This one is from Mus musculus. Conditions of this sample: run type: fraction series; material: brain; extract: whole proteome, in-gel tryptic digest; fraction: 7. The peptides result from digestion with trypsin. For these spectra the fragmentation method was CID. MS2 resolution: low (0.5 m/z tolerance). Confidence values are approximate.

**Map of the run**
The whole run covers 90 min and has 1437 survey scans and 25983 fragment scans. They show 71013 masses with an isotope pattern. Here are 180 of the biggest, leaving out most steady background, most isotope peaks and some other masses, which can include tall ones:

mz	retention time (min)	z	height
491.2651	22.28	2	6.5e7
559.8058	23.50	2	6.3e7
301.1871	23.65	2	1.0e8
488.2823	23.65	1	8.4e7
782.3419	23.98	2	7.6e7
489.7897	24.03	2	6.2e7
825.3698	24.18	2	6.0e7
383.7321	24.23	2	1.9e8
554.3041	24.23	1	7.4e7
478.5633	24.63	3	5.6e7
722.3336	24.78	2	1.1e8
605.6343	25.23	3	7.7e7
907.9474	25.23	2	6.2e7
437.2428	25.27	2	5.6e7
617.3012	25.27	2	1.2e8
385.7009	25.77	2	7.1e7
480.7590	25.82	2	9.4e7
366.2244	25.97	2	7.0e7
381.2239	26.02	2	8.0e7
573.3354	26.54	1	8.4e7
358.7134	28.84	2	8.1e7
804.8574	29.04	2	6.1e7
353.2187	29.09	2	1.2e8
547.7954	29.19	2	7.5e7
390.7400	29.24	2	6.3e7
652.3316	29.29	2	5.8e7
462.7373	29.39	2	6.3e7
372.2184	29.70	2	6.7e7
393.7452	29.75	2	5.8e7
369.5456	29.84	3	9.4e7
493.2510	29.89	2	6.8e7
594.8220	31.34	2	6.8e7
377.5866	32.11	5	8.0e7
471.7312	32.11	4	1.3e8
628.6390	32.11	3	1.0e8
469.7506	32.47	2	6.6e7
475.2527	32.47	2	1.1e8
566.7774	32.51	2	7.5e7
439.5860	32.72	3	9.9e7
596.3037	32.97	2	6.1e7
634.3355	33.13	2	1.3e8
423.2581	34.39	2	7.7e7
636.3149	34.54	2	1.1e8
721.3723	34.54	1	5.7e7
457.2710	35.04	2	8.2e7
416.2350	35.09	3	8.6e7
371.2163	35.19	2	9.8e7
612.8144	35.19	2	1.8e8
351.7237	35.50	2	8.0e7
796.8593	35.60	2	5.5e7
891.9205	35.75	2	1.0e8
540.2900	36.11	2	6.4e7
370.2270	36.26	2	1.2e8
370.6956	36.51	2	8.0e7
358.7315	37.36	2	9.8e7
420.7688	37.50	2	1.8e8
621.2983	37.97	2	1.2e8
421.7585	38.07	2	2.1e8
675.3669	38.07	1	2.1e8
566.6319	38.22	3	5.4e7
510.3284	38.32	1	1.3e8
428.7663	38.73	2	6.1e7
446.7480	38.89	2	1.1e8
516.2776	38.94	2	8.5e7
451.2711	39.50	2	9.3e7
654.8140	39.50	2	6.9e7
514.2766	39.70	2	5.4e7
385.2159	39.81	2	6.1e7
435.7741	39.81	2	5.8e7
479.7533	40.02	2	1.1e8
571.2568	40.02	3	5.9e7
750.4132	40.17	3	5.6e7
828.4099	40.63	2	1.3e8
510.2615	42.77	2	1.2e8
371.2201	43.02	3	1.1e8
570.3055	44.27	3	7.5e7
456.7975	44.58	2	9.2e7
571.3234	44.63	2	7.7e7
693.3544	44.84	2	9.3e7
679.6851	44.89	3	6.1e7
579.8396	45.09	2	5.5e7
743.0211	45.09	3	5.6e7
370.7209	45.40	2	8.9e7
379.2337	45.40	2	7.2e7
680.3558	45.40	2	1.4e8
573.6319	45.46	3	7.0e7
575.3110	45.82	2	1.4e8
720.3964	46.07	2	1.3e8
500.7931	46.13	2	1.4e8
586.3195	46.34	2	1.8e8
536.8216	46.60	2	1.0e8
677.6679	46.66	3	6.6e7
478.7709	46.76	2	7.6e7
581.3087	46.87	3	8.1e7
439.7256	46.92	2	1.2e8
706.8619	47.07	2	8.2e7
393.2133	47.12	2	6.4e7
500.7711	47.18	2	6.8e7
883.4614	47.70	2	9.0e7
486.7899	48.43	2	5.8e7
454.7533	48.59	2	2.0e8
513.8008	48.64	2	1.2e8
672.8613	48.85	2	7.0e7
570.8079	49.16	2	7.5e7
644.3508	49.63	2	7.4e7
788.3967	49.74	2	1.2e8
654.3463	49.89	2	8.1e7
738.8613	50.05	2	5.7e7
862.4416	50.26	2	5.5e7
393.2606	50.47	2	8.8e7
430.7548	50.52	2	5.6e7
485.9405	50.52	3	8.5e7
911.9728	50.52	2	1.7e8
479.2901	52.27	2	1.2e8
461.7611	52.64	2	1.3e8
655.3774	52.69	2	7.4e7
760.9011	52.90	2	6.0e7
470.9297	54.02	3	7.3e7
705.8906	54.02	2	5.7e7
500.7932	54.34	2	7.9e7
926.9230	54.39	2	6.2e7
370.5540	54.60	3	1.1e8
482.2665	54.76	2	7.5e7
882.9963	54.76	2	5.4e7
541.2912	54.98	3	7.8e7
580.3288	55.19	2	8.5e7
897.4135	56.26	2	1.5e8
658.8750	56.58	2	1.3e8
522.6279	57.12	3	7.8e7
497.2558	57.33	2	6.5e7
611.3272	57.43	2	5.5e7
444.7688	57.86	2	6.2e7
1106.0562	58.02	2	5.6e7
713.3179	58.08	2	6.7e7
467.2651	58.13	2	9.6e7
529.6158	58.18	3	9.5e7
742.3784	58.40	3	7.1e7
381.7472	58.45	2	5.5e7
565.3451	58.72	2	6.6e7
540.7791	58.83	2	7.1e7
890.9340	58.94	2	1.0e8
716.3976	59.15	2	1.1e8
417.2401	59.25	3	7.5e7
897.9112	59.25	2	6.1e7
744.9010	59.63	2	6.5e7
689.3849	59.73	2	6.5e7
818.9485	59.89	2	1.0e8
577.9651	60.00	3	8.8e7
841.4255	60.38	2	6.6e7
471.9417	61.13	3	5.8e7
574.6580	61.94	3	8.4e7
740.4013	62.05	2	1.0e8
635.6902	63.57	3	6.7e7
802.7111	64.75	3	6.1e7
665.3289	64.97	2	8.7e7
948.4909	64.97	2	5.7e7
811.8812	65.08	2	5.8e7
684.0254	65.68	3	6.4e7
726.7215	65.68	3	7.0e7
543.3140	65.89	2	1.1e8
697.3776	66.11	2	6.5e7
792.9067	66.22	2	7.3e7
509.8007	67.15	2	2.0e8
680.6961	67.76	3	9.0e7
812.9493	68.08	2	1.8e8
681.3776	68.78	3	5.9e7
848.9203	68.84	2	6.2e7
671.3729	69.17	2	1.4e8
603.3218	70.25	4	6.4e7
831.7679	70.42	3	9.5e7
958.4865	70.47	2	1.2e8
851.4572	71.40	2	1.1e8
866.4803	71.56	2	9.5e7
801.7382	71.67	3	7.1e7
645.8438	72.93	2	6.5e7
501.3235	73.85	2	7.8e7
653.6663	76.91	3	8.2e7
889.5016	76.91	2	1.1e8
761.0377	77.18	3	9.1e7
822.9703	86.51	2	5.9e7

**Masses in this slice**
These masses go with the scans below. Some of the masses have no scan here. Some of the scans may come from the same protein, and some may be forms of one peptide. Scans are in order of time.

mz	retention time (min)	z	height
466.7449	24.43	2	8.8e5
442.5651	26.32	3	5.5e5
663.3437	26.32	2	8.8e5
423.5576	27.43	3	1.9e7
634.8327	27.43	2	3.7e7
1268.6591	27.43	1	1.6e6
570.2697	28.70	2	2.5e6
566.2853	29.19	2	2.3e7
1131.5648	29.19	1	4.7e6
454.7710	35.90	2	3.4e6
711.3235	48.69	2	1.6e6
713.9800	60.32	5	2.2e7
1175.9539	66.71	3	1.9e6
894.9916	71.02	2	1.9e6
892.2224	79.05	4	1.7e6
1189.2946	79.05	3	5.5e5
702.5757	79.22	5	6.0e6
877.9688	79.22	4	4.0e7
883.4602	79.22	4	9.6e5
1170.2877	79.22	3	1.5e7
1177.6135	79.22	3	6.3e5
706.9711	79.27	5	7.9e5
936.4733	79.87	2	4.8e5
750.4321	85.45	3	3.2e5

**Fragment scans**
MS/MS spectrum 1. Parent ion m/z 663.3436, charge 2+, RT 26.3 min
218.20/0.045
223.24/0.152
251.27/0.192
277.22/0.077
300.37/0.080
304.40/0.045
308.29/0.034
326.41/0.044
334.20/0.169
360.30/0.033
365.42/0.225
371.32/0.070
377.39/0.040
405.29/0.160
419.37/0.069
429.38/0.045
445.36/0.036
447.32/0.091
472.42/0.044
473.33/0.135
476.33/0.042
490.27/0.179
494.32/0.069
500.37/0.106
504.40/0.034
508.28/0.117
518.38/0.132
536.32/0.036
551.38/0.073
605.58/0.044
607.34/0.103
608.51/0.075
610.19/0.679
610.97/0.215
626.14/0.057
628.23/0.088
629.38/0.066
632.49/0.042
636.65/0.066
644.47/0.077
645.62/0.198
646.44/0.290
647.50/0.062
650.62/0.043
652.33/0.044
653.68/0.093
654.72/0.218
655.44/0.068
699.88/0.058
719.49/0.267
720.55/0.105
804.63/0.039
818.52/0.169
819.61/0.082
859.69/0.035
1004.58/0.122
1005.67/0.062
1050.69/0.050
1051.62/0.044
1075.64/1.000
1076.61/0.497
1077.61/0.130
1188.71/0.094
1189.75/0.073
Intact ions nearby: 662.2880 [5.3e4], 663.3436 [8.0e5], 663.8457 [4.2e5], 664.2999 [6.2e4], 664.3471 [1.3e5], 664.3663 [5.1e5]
Labelled peaks: 504.40 y(4), 632.49 y(5), 719.49 y(6), 360.30 y(6)(2+), 818.52 y(7), 1004.58 y(8), 1075.64 y(9), 1188.71 y(10), 251.27 b(2), 508.28 b(4), 607.34 b(5), 1050.69 b(9), 490.27 b(4)-H2O, 223.24 a(2), 654.72 precursor-H2O(2+), 720.55 y(6)+i, 819.61 y(7)+i, 1005.67 y(8)+i, 1076.61 y(9)+i, 1189.75 y(10)+i
ID: HIAE[Carbamidomethyl]VSQEVTR
P(correct): 0.90
From: Syntaxin-binding protein 1 (Stxbp1, O08599)

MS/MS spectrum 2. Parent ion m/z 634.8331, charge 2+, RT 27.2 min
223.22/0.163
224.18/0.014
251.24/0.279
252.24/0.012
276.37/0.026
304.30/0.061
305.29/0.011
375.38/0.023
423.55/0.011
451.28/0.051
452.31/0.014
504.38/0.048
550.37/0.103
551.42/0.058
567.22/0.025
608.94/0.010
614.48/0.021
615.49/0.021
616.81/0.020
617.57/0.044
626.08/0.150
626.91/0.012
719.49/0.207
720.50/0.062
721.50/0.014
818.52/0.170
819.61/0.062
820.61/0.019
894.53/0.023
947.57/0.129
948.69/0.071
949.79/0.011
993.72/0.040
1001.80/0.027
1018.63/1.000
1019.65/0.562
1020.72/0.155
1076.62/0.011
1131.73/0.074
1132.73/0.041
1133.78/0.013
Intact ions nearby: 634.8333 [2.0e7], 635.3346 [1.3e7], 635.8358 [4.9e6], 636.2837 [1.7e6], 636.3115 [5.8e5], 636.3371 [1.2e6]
Compared with scan 1, the neutral mass is about 57.02 Da lighter. Shared peaks include scan 1's b(2), y(4), y(6) and y(7). Moved by the same mass: that scan's b(4) to 451.28, b(5) to 550.37, b(9) to 993.72, y(8) to 947.57, y(9) to 1018.63.
Labelled peaks: 276.37 y(2), 375.38 y(3), 504.38 y(4), 719.49 y(6), 818.52 y(7), 947.57 y(8), 1018.63 y(9), 1131.73 y(10), 251.24 b(2), 451.28 b(4), 550.37 b(5), 894.53 b(8), 993.72 b(9), 614.48 y(5)-H2O, 615.49 y(5)-NH3, 304.30 b(3)-H2O, 1076.62 b(10)-H2O, 223.22 a(2), 626.08 precursor-H2O(2+), 452.31 b(4)+i, 720.50 y(6)+i, 819.61 y(7)+i, 948.69 y(8)+i, 1019.65 y(9)+i, 1132.73 y(10)+i
ID: HIAEVSQEVTR
P(correct): 0.99
From: Syntaxin-binding protein 1 (Stxbp1, O08599)

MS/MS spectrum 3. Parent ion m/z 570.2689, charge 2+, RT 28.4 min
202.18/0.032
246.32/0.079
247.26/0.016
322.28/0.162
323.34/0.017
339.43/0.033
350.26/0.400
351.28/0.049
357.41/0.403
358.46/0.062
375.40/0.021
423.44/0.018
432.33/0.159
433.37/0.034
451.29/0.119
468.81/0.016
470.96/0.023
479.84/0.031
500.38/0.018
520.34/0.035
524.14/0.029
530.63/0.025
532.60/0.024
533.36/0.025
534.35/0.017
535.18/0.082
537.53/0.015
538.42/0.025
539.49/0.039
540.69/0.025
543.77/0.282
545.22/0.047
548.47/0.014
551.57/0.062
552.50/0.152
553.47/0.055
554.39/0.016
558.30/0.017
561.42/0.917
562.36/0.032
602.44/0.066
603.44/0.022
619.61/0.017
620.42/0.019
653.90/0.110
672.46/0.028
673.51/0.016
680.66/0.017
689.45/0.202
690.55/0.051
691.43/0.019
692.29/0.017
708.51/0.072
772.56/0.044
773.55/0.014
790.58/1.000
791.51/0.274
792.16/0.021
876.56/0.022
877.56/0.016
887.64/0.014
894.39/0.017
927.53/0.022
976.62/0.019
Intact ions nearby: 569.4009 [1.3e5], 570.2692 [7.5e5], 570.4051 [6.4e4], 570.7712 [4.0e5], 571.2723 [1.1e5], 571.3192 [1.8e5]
Labelled peaks: 246.32 y(2), 375.40 y(3), 432.33 y(4), 602.44 y(6), 689.45 y(7), 790.58 y(8), 350.26 b(2), 451.29 b(3), 538.42 b(4), 708.51 b(6), 672.46 y(7)-NH3, 772.56 y(8)-H2O, 520.34 b(4)-H2O, 876.56 b(8)-H2O, 322.28 a(2), 561.42 precursor-H2O(2+), 351.28 b(2)+i, 603.44 y(6)+i, 791.51 y(8)+i
ID: YE[Carbamidomethyl]TSGIGEAR
P(correct): 0.90
From: Syntaxin-binding protein 1 (Stxbp1, O08599)

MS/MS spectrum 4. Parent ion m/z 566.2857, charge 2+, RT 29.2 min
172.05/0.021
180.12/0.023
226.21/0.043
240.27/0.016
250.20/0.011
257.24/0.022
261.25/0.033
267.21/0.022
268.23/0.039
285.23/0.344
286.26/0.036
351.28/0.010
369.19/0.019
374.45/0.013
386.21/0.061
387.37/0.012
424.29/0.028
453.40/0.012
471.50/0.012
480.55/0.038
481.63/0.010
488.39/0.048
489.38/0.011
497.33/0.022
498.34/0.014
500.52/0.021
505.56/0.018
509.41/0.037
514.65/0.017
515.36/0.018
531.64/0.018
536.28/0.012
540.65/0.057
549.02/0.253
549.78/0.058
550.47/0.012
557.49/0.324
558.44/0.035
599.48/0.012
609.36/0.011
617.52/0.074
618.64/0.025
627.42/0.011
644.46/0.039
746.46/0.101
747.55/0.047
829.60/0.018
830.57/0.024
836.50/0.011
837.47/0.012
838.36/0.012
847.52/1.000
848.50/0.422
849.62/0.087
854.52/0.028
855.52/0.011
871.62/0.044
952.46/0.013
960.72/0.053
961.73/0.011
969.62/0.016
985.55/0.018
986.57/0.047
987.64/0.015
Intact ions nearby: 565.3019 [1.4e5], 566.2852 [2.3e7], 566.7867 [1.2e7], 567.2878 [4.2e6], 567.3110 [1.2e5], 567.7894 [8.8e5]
Labelled peaks: 261.25 y(2), 488.39 y(4), 617.52 y(5), 746.46 y(6), 847.52 y(7), 424.29 y(7)(2+), 960.72 y(8), 509.41 y(9)(2+), 172.05 b(2), 285.23 b(3), 386.21 b(4), 644.46 b(6), 871.62 b(8), 830.57 y(7)-NH3, 267.21 b(3)-H2O, 268.23 b(3)-NH3, 497.33 b(5)-H2O, 854.52 b(8)-NH3, 257.24 a(3), 557.49 precursor-H2O(2+), 387.37 b(4)+i, 489.38 y(4)+i, 618.64 y(5)+i, 747.55 y(6)+i, 848.50 y(7)+i, 855.52 b(8)-NH3+i, 961.73 y(8)+i
ID: NGITEENLNK
P(correct): 0.99
From: Syntaxin-binding protein 1 (Stxbp1, O08599)

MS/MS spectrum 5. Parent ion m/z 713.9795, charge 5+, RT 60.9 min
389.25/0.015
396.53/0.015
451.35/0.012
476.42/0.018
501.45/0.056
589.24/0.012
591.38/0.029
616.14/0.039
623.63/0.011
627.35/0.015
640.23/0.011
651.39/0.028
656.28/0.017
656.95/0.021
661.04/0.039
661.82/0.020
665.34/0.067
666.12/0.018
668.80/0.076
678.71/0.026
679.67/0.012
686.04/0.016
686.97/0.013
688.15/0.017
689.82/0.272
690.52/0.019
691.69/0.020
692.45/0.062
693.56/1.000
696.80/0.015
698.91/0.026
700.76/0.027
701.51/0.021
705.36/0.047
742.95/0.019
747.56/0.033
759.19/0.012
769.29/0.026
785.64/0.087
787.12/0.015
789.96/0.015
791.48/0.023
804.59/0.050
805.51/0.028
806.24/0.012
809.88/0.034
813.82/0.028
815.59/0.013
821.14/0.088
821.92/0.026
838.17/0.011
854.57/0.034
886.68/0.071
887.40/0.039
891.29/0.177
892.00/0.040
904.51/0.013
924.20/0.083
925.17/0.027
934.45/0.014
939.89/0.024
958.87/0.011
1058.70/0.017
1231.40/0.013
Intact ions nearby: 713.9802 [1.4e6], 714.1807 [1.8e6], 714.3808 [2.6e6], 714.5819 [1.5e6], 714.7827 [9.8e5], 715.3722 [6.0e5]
Labelled peaks: none made
ID: no confident match

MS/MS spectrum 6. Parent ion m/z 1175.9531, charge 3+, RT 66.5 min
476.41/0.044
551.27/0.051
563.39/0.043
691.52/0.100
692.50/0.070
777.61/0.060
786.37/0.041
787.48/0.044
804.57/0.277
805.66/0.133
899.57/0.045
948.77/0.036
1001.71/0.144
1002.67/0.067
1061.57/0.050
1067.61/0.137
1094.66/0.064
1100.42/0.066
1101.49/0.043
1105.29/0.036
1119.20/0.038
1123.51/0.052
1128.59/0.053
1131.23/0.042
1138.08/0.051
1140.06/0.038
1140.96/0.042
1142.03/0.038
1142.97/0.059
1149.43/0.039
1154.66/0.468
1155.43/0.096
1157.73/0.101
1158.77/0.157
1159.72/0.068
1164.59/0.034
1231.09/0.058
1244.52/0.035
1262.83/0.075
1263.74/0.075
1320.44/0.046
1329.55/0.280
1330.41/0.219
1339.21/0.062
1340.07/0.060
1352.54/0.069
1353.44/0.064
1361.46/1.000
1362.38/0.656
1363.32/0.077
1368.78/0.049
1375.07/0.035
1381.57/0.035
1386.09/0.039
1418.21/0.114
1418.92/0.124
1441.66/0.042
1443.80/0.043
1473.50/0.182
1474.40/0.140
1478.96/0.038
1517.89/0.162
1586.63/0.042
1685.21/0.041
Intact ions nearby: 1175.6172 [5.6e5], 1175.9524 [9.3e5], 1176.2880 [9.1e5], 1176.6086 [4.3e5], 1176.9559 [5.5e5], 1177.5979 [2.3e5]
Labelled peaks: 476.41 y(4), 1001.71 y(9), 1157.73 y(11), 1478.96 y(14), 1361.46 y(25)(2+), 1517.89 y(28)(2+), 1586.63 y(29)(2+), 563.39 b(5), 691.52 b(6), 804.57 b(7), 1128.59 b(20)(2+), 1473.50 y(27)-H2O(2+), 787.48 b(7)-NH3, 1418.21 y(26)(2+) or b(26)(2+), 805.66 b(7)+i, 1002.67 y(9)+i
ID: LIQHAQIPPEDSEIITN[Deamidated]M[Oxidation]AHLGVPIVTDSTLR
P(correct): 0.60
Also possible: LIQHAQIPPEDSEIITNM[Oxidation]AHLGVPIVTDSTLR via the M+1 peak, 0.25
From: Syntaxin-binding protein 1 (Stxbp1, O08599)

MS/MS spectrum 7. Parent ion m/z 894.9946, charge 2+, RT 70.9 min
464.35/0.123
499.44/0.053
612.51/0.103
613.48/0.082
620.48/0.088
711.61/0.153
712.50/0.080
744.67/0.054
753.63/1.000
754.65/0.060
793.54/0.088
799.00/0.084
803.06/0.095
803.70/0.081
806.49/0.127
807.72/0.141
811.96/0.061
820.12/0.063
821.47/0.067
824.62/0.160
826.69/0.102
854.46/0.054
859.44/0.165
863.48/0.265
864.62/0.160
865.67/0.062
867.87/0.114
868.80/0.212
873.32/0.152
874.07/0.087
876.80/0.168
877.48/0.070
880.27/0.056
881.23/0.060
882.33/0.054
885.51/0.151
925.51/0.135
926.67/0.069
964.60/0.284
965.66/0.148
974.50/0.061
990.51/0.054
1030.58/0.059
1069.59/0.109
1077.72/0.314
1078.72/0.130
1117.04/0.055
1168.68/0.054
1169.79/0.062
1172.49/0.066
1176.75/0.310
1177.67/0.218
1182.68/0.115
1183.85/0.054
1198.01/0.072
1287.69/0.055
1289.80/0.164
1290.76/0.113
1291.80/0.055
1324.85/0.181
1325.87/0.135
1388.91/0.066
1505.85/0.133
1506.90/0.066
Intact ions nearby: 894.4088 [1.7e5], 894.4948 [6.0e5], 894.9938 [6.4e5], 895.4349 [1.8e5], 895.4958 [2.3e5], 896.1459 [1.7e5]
Labelled peaks: 826.69 y(7), 1069.59 y(9), 1182.68 y(10), 1505.85 y(13), 753.63 y(13)(2+), 803.06 y(14)(2+), 859.44 y(15)(2+), 1077.72 b(10), 1176.75 b(11), 1078.72 b(10)+i, 1177.67 b(11)+i, 1183.85 y(10)+i, 1506.90 y(13)+i
ID: AIVPILLD[Carbamidomethyl]ANVSTYDK
P(correct): 0.75
From: Syntaxin-binding protein 1 (Stxbp1, O08599), if the peptide is right

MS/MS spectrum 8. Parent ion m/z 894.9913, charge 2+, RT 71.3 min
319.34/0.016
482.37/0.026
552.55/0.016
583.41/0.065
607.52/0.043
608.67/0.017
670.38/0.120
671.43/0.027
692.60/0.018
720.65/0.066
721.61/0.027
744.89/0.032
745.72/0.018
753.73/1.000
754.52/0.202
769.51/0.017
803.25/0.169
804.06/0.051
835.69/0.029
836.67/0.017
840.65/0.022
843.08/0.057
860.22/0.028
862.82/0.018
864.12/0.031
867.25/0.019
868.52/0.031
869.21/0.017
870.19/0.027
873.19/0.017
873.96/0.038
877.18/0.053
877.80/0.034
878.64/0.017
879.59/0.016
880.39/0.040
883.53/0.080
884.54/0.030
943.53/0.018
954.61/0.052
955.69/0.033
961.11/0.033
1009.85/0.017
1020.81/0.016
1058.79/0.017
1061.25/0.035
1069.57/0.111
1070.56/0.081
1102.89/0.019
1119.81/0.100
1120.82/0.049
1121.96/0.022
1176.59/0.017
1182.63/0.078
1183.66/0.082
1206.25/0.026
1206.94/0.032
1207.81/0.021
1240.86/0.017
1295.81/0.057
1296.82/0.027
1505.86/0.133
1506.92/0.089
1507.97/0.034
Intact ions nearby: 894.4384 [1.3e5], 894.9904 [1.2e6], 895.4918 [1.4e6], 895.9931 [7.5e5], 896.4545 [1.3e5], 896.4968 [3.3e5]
Labelled peaks: 482.37 y(3), 583.41 y(4), 670.38 y(5), 769.51 y(6), 883.53 y(7), 954.61 y(8), 1069.57 y(9), 1182.63 y(10), 1295.81 y(11), 1505.86 y(13), 753.73 y(13)(2+), 803.25 y(14)(2+), 607.52 b(6), 720.65 b(7), 835.69 b(8), 1119.81 b(11), 1206.94 b(12), 608.67 b(6)+i, 671.43 y(5)+i, 721.61 b(7)+i, 836.67 b(8)+i, 884.54 y(7)+i, 955.69 y(8)+i, 1070.56 y(9)+i, 1120.82 b(11)+i, 1207.81 b(12)+i, 1296.82 y(11)+i, 1506.92 y(13)+i
ID: AIVPILLDANVSTYD[Carbamidomethyl]K
P(correct): 0.70
From: Syntaxin-binding protein 1 (Stxbp1, O08599), if the peptide is right

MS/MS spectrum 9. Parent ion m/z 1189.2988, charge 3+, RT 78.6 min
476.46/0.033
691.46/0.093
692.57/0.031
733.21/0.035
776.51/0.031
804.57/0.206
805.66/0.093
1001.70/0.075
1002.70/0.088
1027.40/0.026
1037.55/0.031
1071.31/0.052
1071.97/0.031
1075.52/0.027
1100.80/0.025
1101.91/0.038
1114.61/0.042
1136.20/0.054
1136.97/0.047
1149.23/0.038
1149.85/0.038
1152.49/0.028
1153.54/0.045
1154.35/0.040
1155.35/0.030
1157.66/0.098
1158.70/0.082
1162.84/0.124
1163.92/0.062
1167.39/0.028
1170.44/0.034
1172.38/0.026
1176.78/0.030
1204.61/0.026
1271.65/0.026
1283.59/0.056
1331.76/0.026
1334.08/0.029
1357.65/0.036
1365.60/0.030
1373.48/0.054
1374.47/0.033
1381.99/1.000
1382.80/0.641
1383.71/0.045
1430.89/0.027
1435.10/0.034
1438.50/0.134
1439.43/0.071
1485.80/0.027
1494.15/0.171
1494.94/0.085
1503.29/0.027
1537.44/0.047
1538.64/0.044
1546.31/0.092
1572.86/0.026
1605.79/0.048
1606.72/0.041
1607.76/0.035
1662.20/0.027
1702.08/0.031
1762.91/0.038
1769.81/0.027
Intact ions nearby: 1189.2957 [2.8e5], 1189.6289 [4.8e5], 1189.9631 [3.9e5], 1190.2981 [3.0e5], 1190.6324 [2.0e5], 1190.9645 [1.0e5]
Labelled peaks: 476.46 y(4), 1001.70 y(9), 1100.80 y(10), 1157.66 y(11), 1162.84 y(21)(2+), 1381.99 y(25)(2+), 1438.50 y(26)(2+), 691.46 b(6), 804.57 b(7), 1331.76 b(24)(2+), 1494.15 y(27)-NH3(2+), 805.66 b(7)+i, 1158.70 y(11)+i
ID: LIQHAQIPPEDSEIITNMAH[Carbamidomethyl]LGVPIVTDSTLR
P(correct): 0.25
Also possible: LIQHAQIPPEDSE[Carbamidomethyl]IITNMAHLGVPIVTDSTLR, 0.10
Positional isomers that this scan does not fully resolve.
From: Syntaxin-binding protein 1 (Stxbp1, O08599), if the peptide is right

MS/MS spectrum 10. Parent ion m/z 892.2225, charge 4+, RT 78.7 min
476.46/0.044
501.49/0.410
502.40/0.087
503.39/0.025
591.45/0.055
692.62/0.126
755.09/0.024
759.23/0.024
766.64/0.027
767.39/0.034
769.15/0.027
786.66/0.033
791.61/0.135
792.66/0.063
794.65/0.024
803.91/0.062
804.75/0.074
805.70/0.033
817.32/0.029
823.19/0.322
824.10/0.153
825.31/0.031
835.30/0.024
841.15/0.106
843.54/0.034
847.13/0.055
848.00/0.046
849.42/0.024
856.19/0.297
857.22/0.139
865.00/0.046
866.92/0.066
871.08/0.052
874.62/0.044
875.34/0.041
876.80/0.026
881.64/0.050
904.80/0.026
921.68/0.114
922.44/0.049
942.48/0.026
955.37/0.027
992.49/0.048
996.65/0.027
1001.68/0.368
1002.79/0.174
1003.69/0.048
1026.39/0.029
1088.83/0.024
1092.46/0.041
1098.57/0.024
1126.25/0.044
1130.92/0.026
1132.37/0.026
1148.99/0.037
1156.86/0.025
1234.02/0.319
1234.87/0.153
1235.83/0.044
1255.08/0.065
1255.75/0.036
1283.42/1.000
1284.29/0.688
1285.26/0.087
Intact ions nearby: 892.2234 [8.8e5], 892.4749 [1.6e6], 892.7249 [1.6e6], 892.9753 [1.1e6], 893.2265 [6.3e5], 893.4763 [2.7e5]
Labelled peaks: 476.46 y(4), 591.45 y(5), 692.62 y(6), 791.61 y(7), 1001.68 y(9), 501.49 y(9)(2+), 921.68 y(25)(3+), 804.75 b(7), 1234.02 b(22)(2+), 823.19 b(22)(3+), 1283.42 b(23)(2+), 856.19 b(23)(3+), 786.66 b(7)-H2O, 792.66 y(7)+i, 1002.79 y(9)+i
ID: LIQHAQIPPED[Carbamidomethyl]SEIITNMAHLGVPIVTDSTLR
P(correct): 0.20
Also possible: LIQHAQIPPEDSE[Carbamidomethyl]IITNMAHLGVPIVTDSTLR, 0.15; LIQHAQIPPE[Carbamidomethyl]DSEIITNMAHLGVPIVTDSTLR, 0.15; LIQH[Carbamidomethyl]AQIPPEDSEIITNMAHLGVPIVTDSTLR, 0.10
Positional isomers that this scan does not fully resolve.
From: Syntaxin-binding protein 1 (Stxbp1, O08599), if the peptide is right

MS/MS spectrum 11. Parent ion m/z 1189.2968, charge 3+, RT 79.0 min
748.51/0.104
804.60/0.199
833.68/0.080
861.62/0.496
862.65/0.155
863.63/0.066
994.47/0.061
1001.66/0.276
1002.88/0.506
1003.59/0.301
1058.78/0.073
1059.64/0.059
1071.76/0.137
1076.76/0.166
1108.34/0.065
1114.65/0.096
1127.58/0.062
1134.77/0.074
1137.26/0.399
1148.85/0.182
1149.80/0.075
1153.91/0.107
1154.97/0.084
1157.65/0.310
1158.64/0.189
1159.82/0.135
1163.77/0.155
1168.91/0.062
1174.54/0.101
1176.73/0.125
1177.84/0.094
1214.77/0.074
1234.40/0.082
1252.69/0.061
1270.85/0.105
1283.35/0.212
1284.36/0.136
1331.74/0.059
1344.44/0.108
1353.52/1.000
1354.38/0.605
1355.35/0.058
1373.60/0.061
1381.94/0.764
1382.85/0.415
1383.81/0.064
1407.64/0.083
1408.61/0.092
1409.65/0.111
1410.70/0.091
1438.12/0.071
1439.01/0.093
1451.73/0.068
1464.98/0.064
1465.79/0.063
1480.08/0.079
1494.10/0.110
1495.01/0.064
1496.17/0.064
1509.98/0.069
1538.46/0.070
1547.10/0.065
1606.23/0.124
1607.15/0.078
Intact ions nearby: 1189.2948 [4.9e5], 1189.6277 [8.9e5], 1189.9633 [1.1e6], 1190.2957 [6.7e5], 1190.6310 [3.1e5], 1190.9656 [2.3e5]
Labelled peaks: 1001.66 y(9), 1157.65 y(11), 1270.85 y(12), 1407.64 y(13), 1353.52 y(25)(2+), 1409.65 y(26)(2+), 1606.23 y(29)(2+), 748.51 b(6), 861.62 b(7), 1148.85 b(20)(2+), 1283.35 b(23)(2+), 1331.74 b(24)(2+), 1438.12 b(26)(2+), 1344.44 y(25)-H2O(2+), 1464.98 y(27)-H2O(2+), 1158.64 y(11)+i, 1408.61 y(13)+i
ID: LIQH[Carbamidomethyl]AQIPPEDSEIITNMAHLGVPIVTDSTLR
P(correct): 0.15
Also possible: LIQHAQIPPED[Carbamidomethyl]SEIITNMAHLGVPIVTDSTLR, 0.05; LIQHAQIPPEDSE[Carbamidomethyl]IITNMAHLGVPIVTDSTLR, 0.05; LIQHAQIPPEDSEIITNMAH[Carbamidomethyl]LGVPIVTDSTLR, 0.05
Positional isomers that this scan does not fully resolve.
From: Syntaxin-binding protein 1 (Stxbp1, O08599), if the peptide is right

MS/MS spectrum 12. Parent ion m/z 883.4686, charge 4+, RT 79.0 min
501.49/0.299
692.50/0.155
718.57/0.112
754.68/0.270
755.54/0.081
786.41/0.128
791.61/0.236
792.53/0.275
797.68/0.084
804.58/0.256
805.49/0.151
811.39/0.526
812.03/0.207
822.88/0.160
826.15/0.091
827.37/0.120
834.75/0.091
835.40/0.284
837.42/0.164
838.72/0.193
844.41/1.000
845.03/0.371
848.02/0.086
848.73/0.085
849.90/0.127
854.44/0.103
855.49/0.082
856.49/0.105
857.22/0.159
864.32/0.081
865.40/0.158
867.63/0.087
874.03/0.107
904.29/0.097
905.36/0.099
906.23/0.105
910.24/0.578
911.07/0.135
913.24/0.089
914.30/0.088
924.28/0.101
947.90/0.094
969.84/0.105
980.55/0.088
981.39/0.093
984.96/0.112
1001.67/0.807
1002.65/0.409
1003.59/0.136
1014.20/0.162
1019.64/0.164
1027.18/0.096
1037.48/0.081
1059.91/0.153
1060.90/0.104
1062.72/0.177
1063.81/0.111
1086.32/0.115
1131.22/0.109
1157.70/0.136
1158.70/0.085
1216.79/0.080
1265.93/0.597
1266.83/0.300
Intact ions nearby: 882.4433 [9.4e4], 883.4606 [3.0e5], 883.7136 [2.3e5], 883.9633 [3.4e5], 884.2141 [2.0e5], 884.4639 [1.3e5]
Labelled peaks: 692.50 y(6), 791.61 y(7), 1001.67 y(9), 1157.70 y(11), 913.24 y(17)(2+), 969.84 y(18)(2+), 910.24 y(25)(3+), 804.58 b(7), 797.68 b(14)(2+), 1027.18 b(18)(2+), 1062.72 b(19)(2+), 1131.22 b(20)(2+), 811.39 b(22)(3+), 1265.93 b(23)(2+), 844.41 b(23)(3+), 805.49 b(7)+i, 1002.65 y(9)+i, 1158.70 y(11)+i
ID: LIQHAQIPPEDSEIITNMAHLGVPIVTDSTLR with a sodium ion in place of a proton (+21.982 Da); the site is not settled
P(correct): 0.90
From: Syntaxin-binding protein 1 (Stxbp1, O08599)

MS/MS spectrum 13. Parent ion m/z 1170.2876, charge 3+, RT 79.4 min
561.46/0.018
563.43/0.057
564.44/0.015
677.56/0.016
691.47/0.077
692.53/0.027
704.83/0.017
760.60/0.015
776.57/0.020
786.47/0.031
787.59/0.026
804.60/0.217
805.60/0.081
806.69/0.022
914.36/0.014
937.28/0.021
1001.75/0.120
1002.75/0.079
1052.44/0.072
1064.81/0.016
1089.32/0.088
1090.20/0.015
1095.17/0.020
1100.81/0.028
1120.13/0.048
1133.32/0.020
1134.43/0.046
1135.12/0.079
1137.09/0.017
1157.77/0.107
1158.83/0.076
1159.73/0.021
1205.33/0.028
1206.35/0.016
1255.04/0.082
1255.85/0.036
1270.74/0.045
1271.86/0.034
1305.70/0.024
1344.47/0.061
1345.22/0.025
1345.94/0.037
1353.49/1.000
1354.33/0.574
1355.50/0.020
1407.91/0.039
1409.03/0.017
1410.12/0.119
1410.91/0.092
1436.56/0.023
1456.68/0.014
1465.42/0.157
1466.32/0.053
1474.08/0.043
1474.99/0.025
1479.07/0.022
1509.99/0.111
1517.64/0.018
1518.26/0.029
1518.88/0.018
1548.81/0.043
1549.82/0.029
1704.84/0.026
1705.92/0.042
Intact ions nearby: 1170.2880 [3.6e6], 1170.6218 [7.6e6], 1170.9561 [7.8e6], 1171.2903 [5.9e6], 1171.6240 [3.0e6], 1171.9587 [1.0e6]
Compared with scan 12, this peptide measures about 22.00 Da lighter. The peaks in common include that scan's b(7), y(9) and y(11). Shifted by that mass, divided by the ion's charge: that scan's b(20)(2+) to 1120.13, b(23)(2+) to 1255.04.
Labelled peaks: 1001.75 y(9), 1100.81 y(10), 1157.77 y(11), 1270.74 y(12), 1407.91 y(13), 1479.07 y(14), 1134.43 y(21)(2+), 1353.49 y(25)(2+), 1410.12 y(26)(2+), 1474.08 y(27)(2+), 563.43 b(5), 691.47 b(6), 804.60 b(7), 1120.13 b(20)(2+), 1205.33 b(22)(2+), 1255.04 b(23)(2+), 1089.32 y(30)-H2O(3+) or y(30)-NH3(3+), 564.44 b(5)+i, 805.60 b(7)+i, 1002.75 y(9)+i, 1158.83 y(11)+i, 1271.86 y(12)+i, 1409.03 y(13)+i
ID: LIQHAQIPPEDSEIITNMAHLGVPIVTDSTLR
P(correct): 0.99
From: Syntaxin-binding protein 1 (Stxbp1, O08599)

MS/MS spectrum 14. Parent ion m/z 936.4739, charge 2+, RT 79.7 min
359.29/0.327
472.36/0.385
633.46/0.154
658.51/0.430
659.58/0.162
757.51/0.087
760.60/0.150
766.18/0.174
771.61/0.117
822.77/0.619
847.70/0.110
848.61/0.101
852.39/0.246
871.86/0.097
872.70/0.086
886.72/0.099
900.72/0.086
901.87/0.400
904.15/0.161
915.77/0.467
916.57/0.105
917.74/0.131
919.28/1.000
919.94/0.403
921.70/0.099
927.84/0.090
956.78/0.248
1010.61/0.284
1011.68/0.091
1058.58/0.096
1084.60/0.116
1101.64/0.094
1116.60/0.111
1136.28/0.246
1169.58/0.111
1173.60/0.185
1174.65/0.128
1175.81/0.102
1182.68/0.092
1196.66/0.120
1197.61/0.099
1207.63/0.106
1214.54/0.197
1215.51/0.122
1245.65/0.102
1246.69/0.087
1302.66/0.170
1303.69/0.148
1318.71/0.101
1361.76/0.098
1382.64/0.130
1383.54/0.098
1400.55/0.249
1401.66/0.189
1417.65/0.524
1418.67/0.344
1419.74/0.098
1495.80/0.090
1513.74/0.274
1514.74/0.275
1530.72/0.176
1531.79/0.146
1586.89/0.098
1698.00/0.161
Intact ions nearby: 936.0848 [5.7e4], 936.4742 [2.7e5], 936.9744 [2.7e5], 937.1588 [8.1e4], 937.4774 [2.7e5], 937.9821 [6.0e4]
Labelled peaks: 359.29 y(3), 472.36 y(4), 658.51 y(5), 771.61 y(6), 1058.58 y(8), 1173.60 y(9), 1302.66 y(10), 1417.65 y(11), 1530.72 y(12), 766.18 y(12)(2+), 822.77 y(13)(2+), 1214.54 b(10), 1400.55 b(11), 1513.74 b(12), 1698.00 b(14), 1382.64 b(11)-H2O, 1495.80 b(12)-H2O, 659.58 y(5)+i, 1174.65 y(9)+i, 1215.51 b(10)+i, 1303.69 y(10)+i, 1383.54 b(11)-H2O+i, 1401.66 b(11)+i, 1418.67 y(11)+i, 1514.74 b(12)+i, 1531.79 y(12)+i
ID: EVLLDEDD[Carbamidomethyl]DLWIALR
P(correct): 0.70
Also possible: EVLLDEDDD[Carbamidomethyl]LWIALR, 0.15
Positional isomers that this scan does not fully resolve.
From: Syntaxin-binding protein 1 (Stxbp1, O08599)

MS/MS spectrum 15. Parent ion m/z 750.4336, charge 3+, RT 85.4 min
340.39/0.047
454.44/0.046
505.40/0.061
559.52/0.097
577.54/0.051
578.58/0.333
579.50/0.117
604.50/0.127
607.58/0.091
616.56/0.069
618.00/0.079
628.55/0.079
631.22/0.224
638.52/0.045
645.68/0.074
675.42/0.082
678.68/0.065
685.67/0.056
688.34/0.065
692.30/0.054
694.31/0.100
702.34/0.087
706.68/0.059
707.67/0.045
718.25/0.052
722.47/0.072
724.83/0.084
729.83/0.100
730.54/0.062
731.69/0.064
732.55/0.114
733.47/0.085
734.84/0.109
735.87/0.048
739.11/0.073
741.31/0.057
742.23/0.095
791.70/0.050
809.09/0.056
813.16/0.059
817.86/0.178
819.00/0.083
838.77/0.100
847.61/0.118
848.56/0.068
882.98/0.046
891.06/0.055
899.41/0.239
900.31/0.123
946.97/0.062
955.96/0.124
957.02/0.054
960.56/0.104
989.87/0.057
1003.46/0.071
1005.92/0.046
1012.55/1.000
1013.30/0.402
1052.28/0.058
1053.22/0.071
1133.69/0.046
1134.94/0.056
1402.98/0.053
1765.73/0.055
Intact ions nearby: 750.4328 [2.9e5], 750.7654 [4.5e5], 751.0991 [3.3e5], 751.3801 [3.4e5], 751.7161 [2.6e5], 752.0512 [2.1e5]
Relative to scan 4, the neutral mass is about 1117.72 Da heavier. Shared peaks include that scan's y(7) and y(8). Moved by the same mass: scan 4's b(3) to 1402.98 (b(12) here).
Labelled peaks: 847.61 y(7), 960.56 y(8), 631.22 y(11)(2+), 817.86 y(14)(2+), 899.41 y(15)(2+), 955.96 y(16)(2+), 1012.55 y(17)(2+), 675.42 y(17)(3+), 340.39 b(3), 616.56 b(5), 729.83 b(6), 989.87 b(8), 559.52 b(9)(2+), 645.68 b(11)(2+), 1402.98 b(12), 702.34 b(12)(2+), 1052.28 b(18)(2+), 678.68 y(12)-H2O(2+), 848.56 y(7)+i
ID: IILLYIFLKN[Deamidated]GITEENLNK
P(correct): 0.90
From: Syntaxin-binding protein 1 (Stxbp1, O08599)

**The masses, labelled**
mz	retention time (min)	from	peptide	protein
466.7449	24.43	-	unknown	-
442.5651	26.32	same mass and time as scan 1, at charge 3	HIAE[Carbamidomethyl]VSQEVTR	Stxbp1
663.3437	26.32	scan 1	HIAE[Carbamidomethyl]VSQEVTR	Stxbp1
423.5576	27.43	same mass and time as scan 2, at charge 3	HIAEVSQEVTR	Stxbp1
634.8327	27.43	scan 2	HIAEVSQEVTR	Stxbp1
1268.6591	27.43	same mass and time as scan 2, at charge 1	HIAEVSQEVTR	Stxbp1
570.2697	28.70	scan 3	YE[Carbamidomethyl]TSGIGEAR	Stxbp1
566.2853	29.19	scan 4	NGITEENLNK	Stxbp1
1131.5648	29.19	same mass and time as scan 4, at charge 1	NGITEENLNK	Stxbp1
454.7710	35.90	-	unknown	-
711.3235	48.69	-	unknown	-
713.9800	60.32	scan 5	unknown	-
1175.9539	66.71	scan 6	LIQHAQIPPEDSEIITN[Deamidated]M[Oxidation]AHLGVPIVTDSTLR (modification uncertain)	Stxbp1
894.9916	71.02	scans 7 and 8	AIVPILLD[Carbamidomethyl]ANVSTYDK (uncertain)	Stxbp1, if the peptide is right
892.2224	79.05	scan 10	LIQHAQIPPED[Carbamidomethyl]SEIITNMAHLGVPIVTDSTLR (only a guess)	Stxbp1, if the peptide is right
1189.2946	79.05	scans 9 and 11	LIQHAQIPPEDSEIITNMAH[Carbamidomethyl]LGVPIVTDSTLR (only a guess)	Stxbp1, if the peptide is right
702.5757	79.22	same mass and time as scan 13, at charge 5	LIQHAQIPPEDSEIITNMAHLGVPIVTDSTLR	Stxbp1
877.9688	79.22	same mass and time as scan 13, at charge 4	LIQHAQIPPEDSEIITNMAHLGVPIVTDSTLR	Stxbp1
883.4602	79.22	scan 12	LIQHAQIPPEDSEIITNMAHLGVPIVTDSTLR + a sodium ion in place of a proton (+21.982 Da) (site open)	Stxbp1
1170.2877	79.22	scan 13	LIQHAQIPPEDSEIITNMAHLGVPIVTDSTLR	Stxbp1
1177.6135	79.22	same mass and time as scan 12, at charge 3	LIQHAQIPPEDSEIITNMAHLGVPIVTDSTLR, carrying a sodium ion in place of a proton (+21.982 Da) at an undetermined site	Stxbp1
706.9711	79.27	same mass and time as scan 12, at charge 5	LIQHAQIPPEDSEIITNMAHLGVPIVTDSTLR and a sodium ion in place of a proton (+21.982 Da), position not fixed by the fragments	Stxbp1
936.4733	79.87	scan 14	EVLLDEDD[Carbamidomethyl]DLWIALR (site uncertain)	Stxbp1
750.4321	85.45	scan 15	IILLYIFLKN[Deamidated]GITEENLNK	Stxbp1

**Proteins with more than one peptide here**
- Scans 1, 2, 3, 4, 6, 12, 13, 14 and 15: 6 peptides of Syntaxin-binding protein 1 (Stxbp1, O08599). These scans cover residues 266-275, 278-292, 295-305 and 407-457 of its 594 residues. Scans 7, 8, 9, 10 and 11 may belong here too.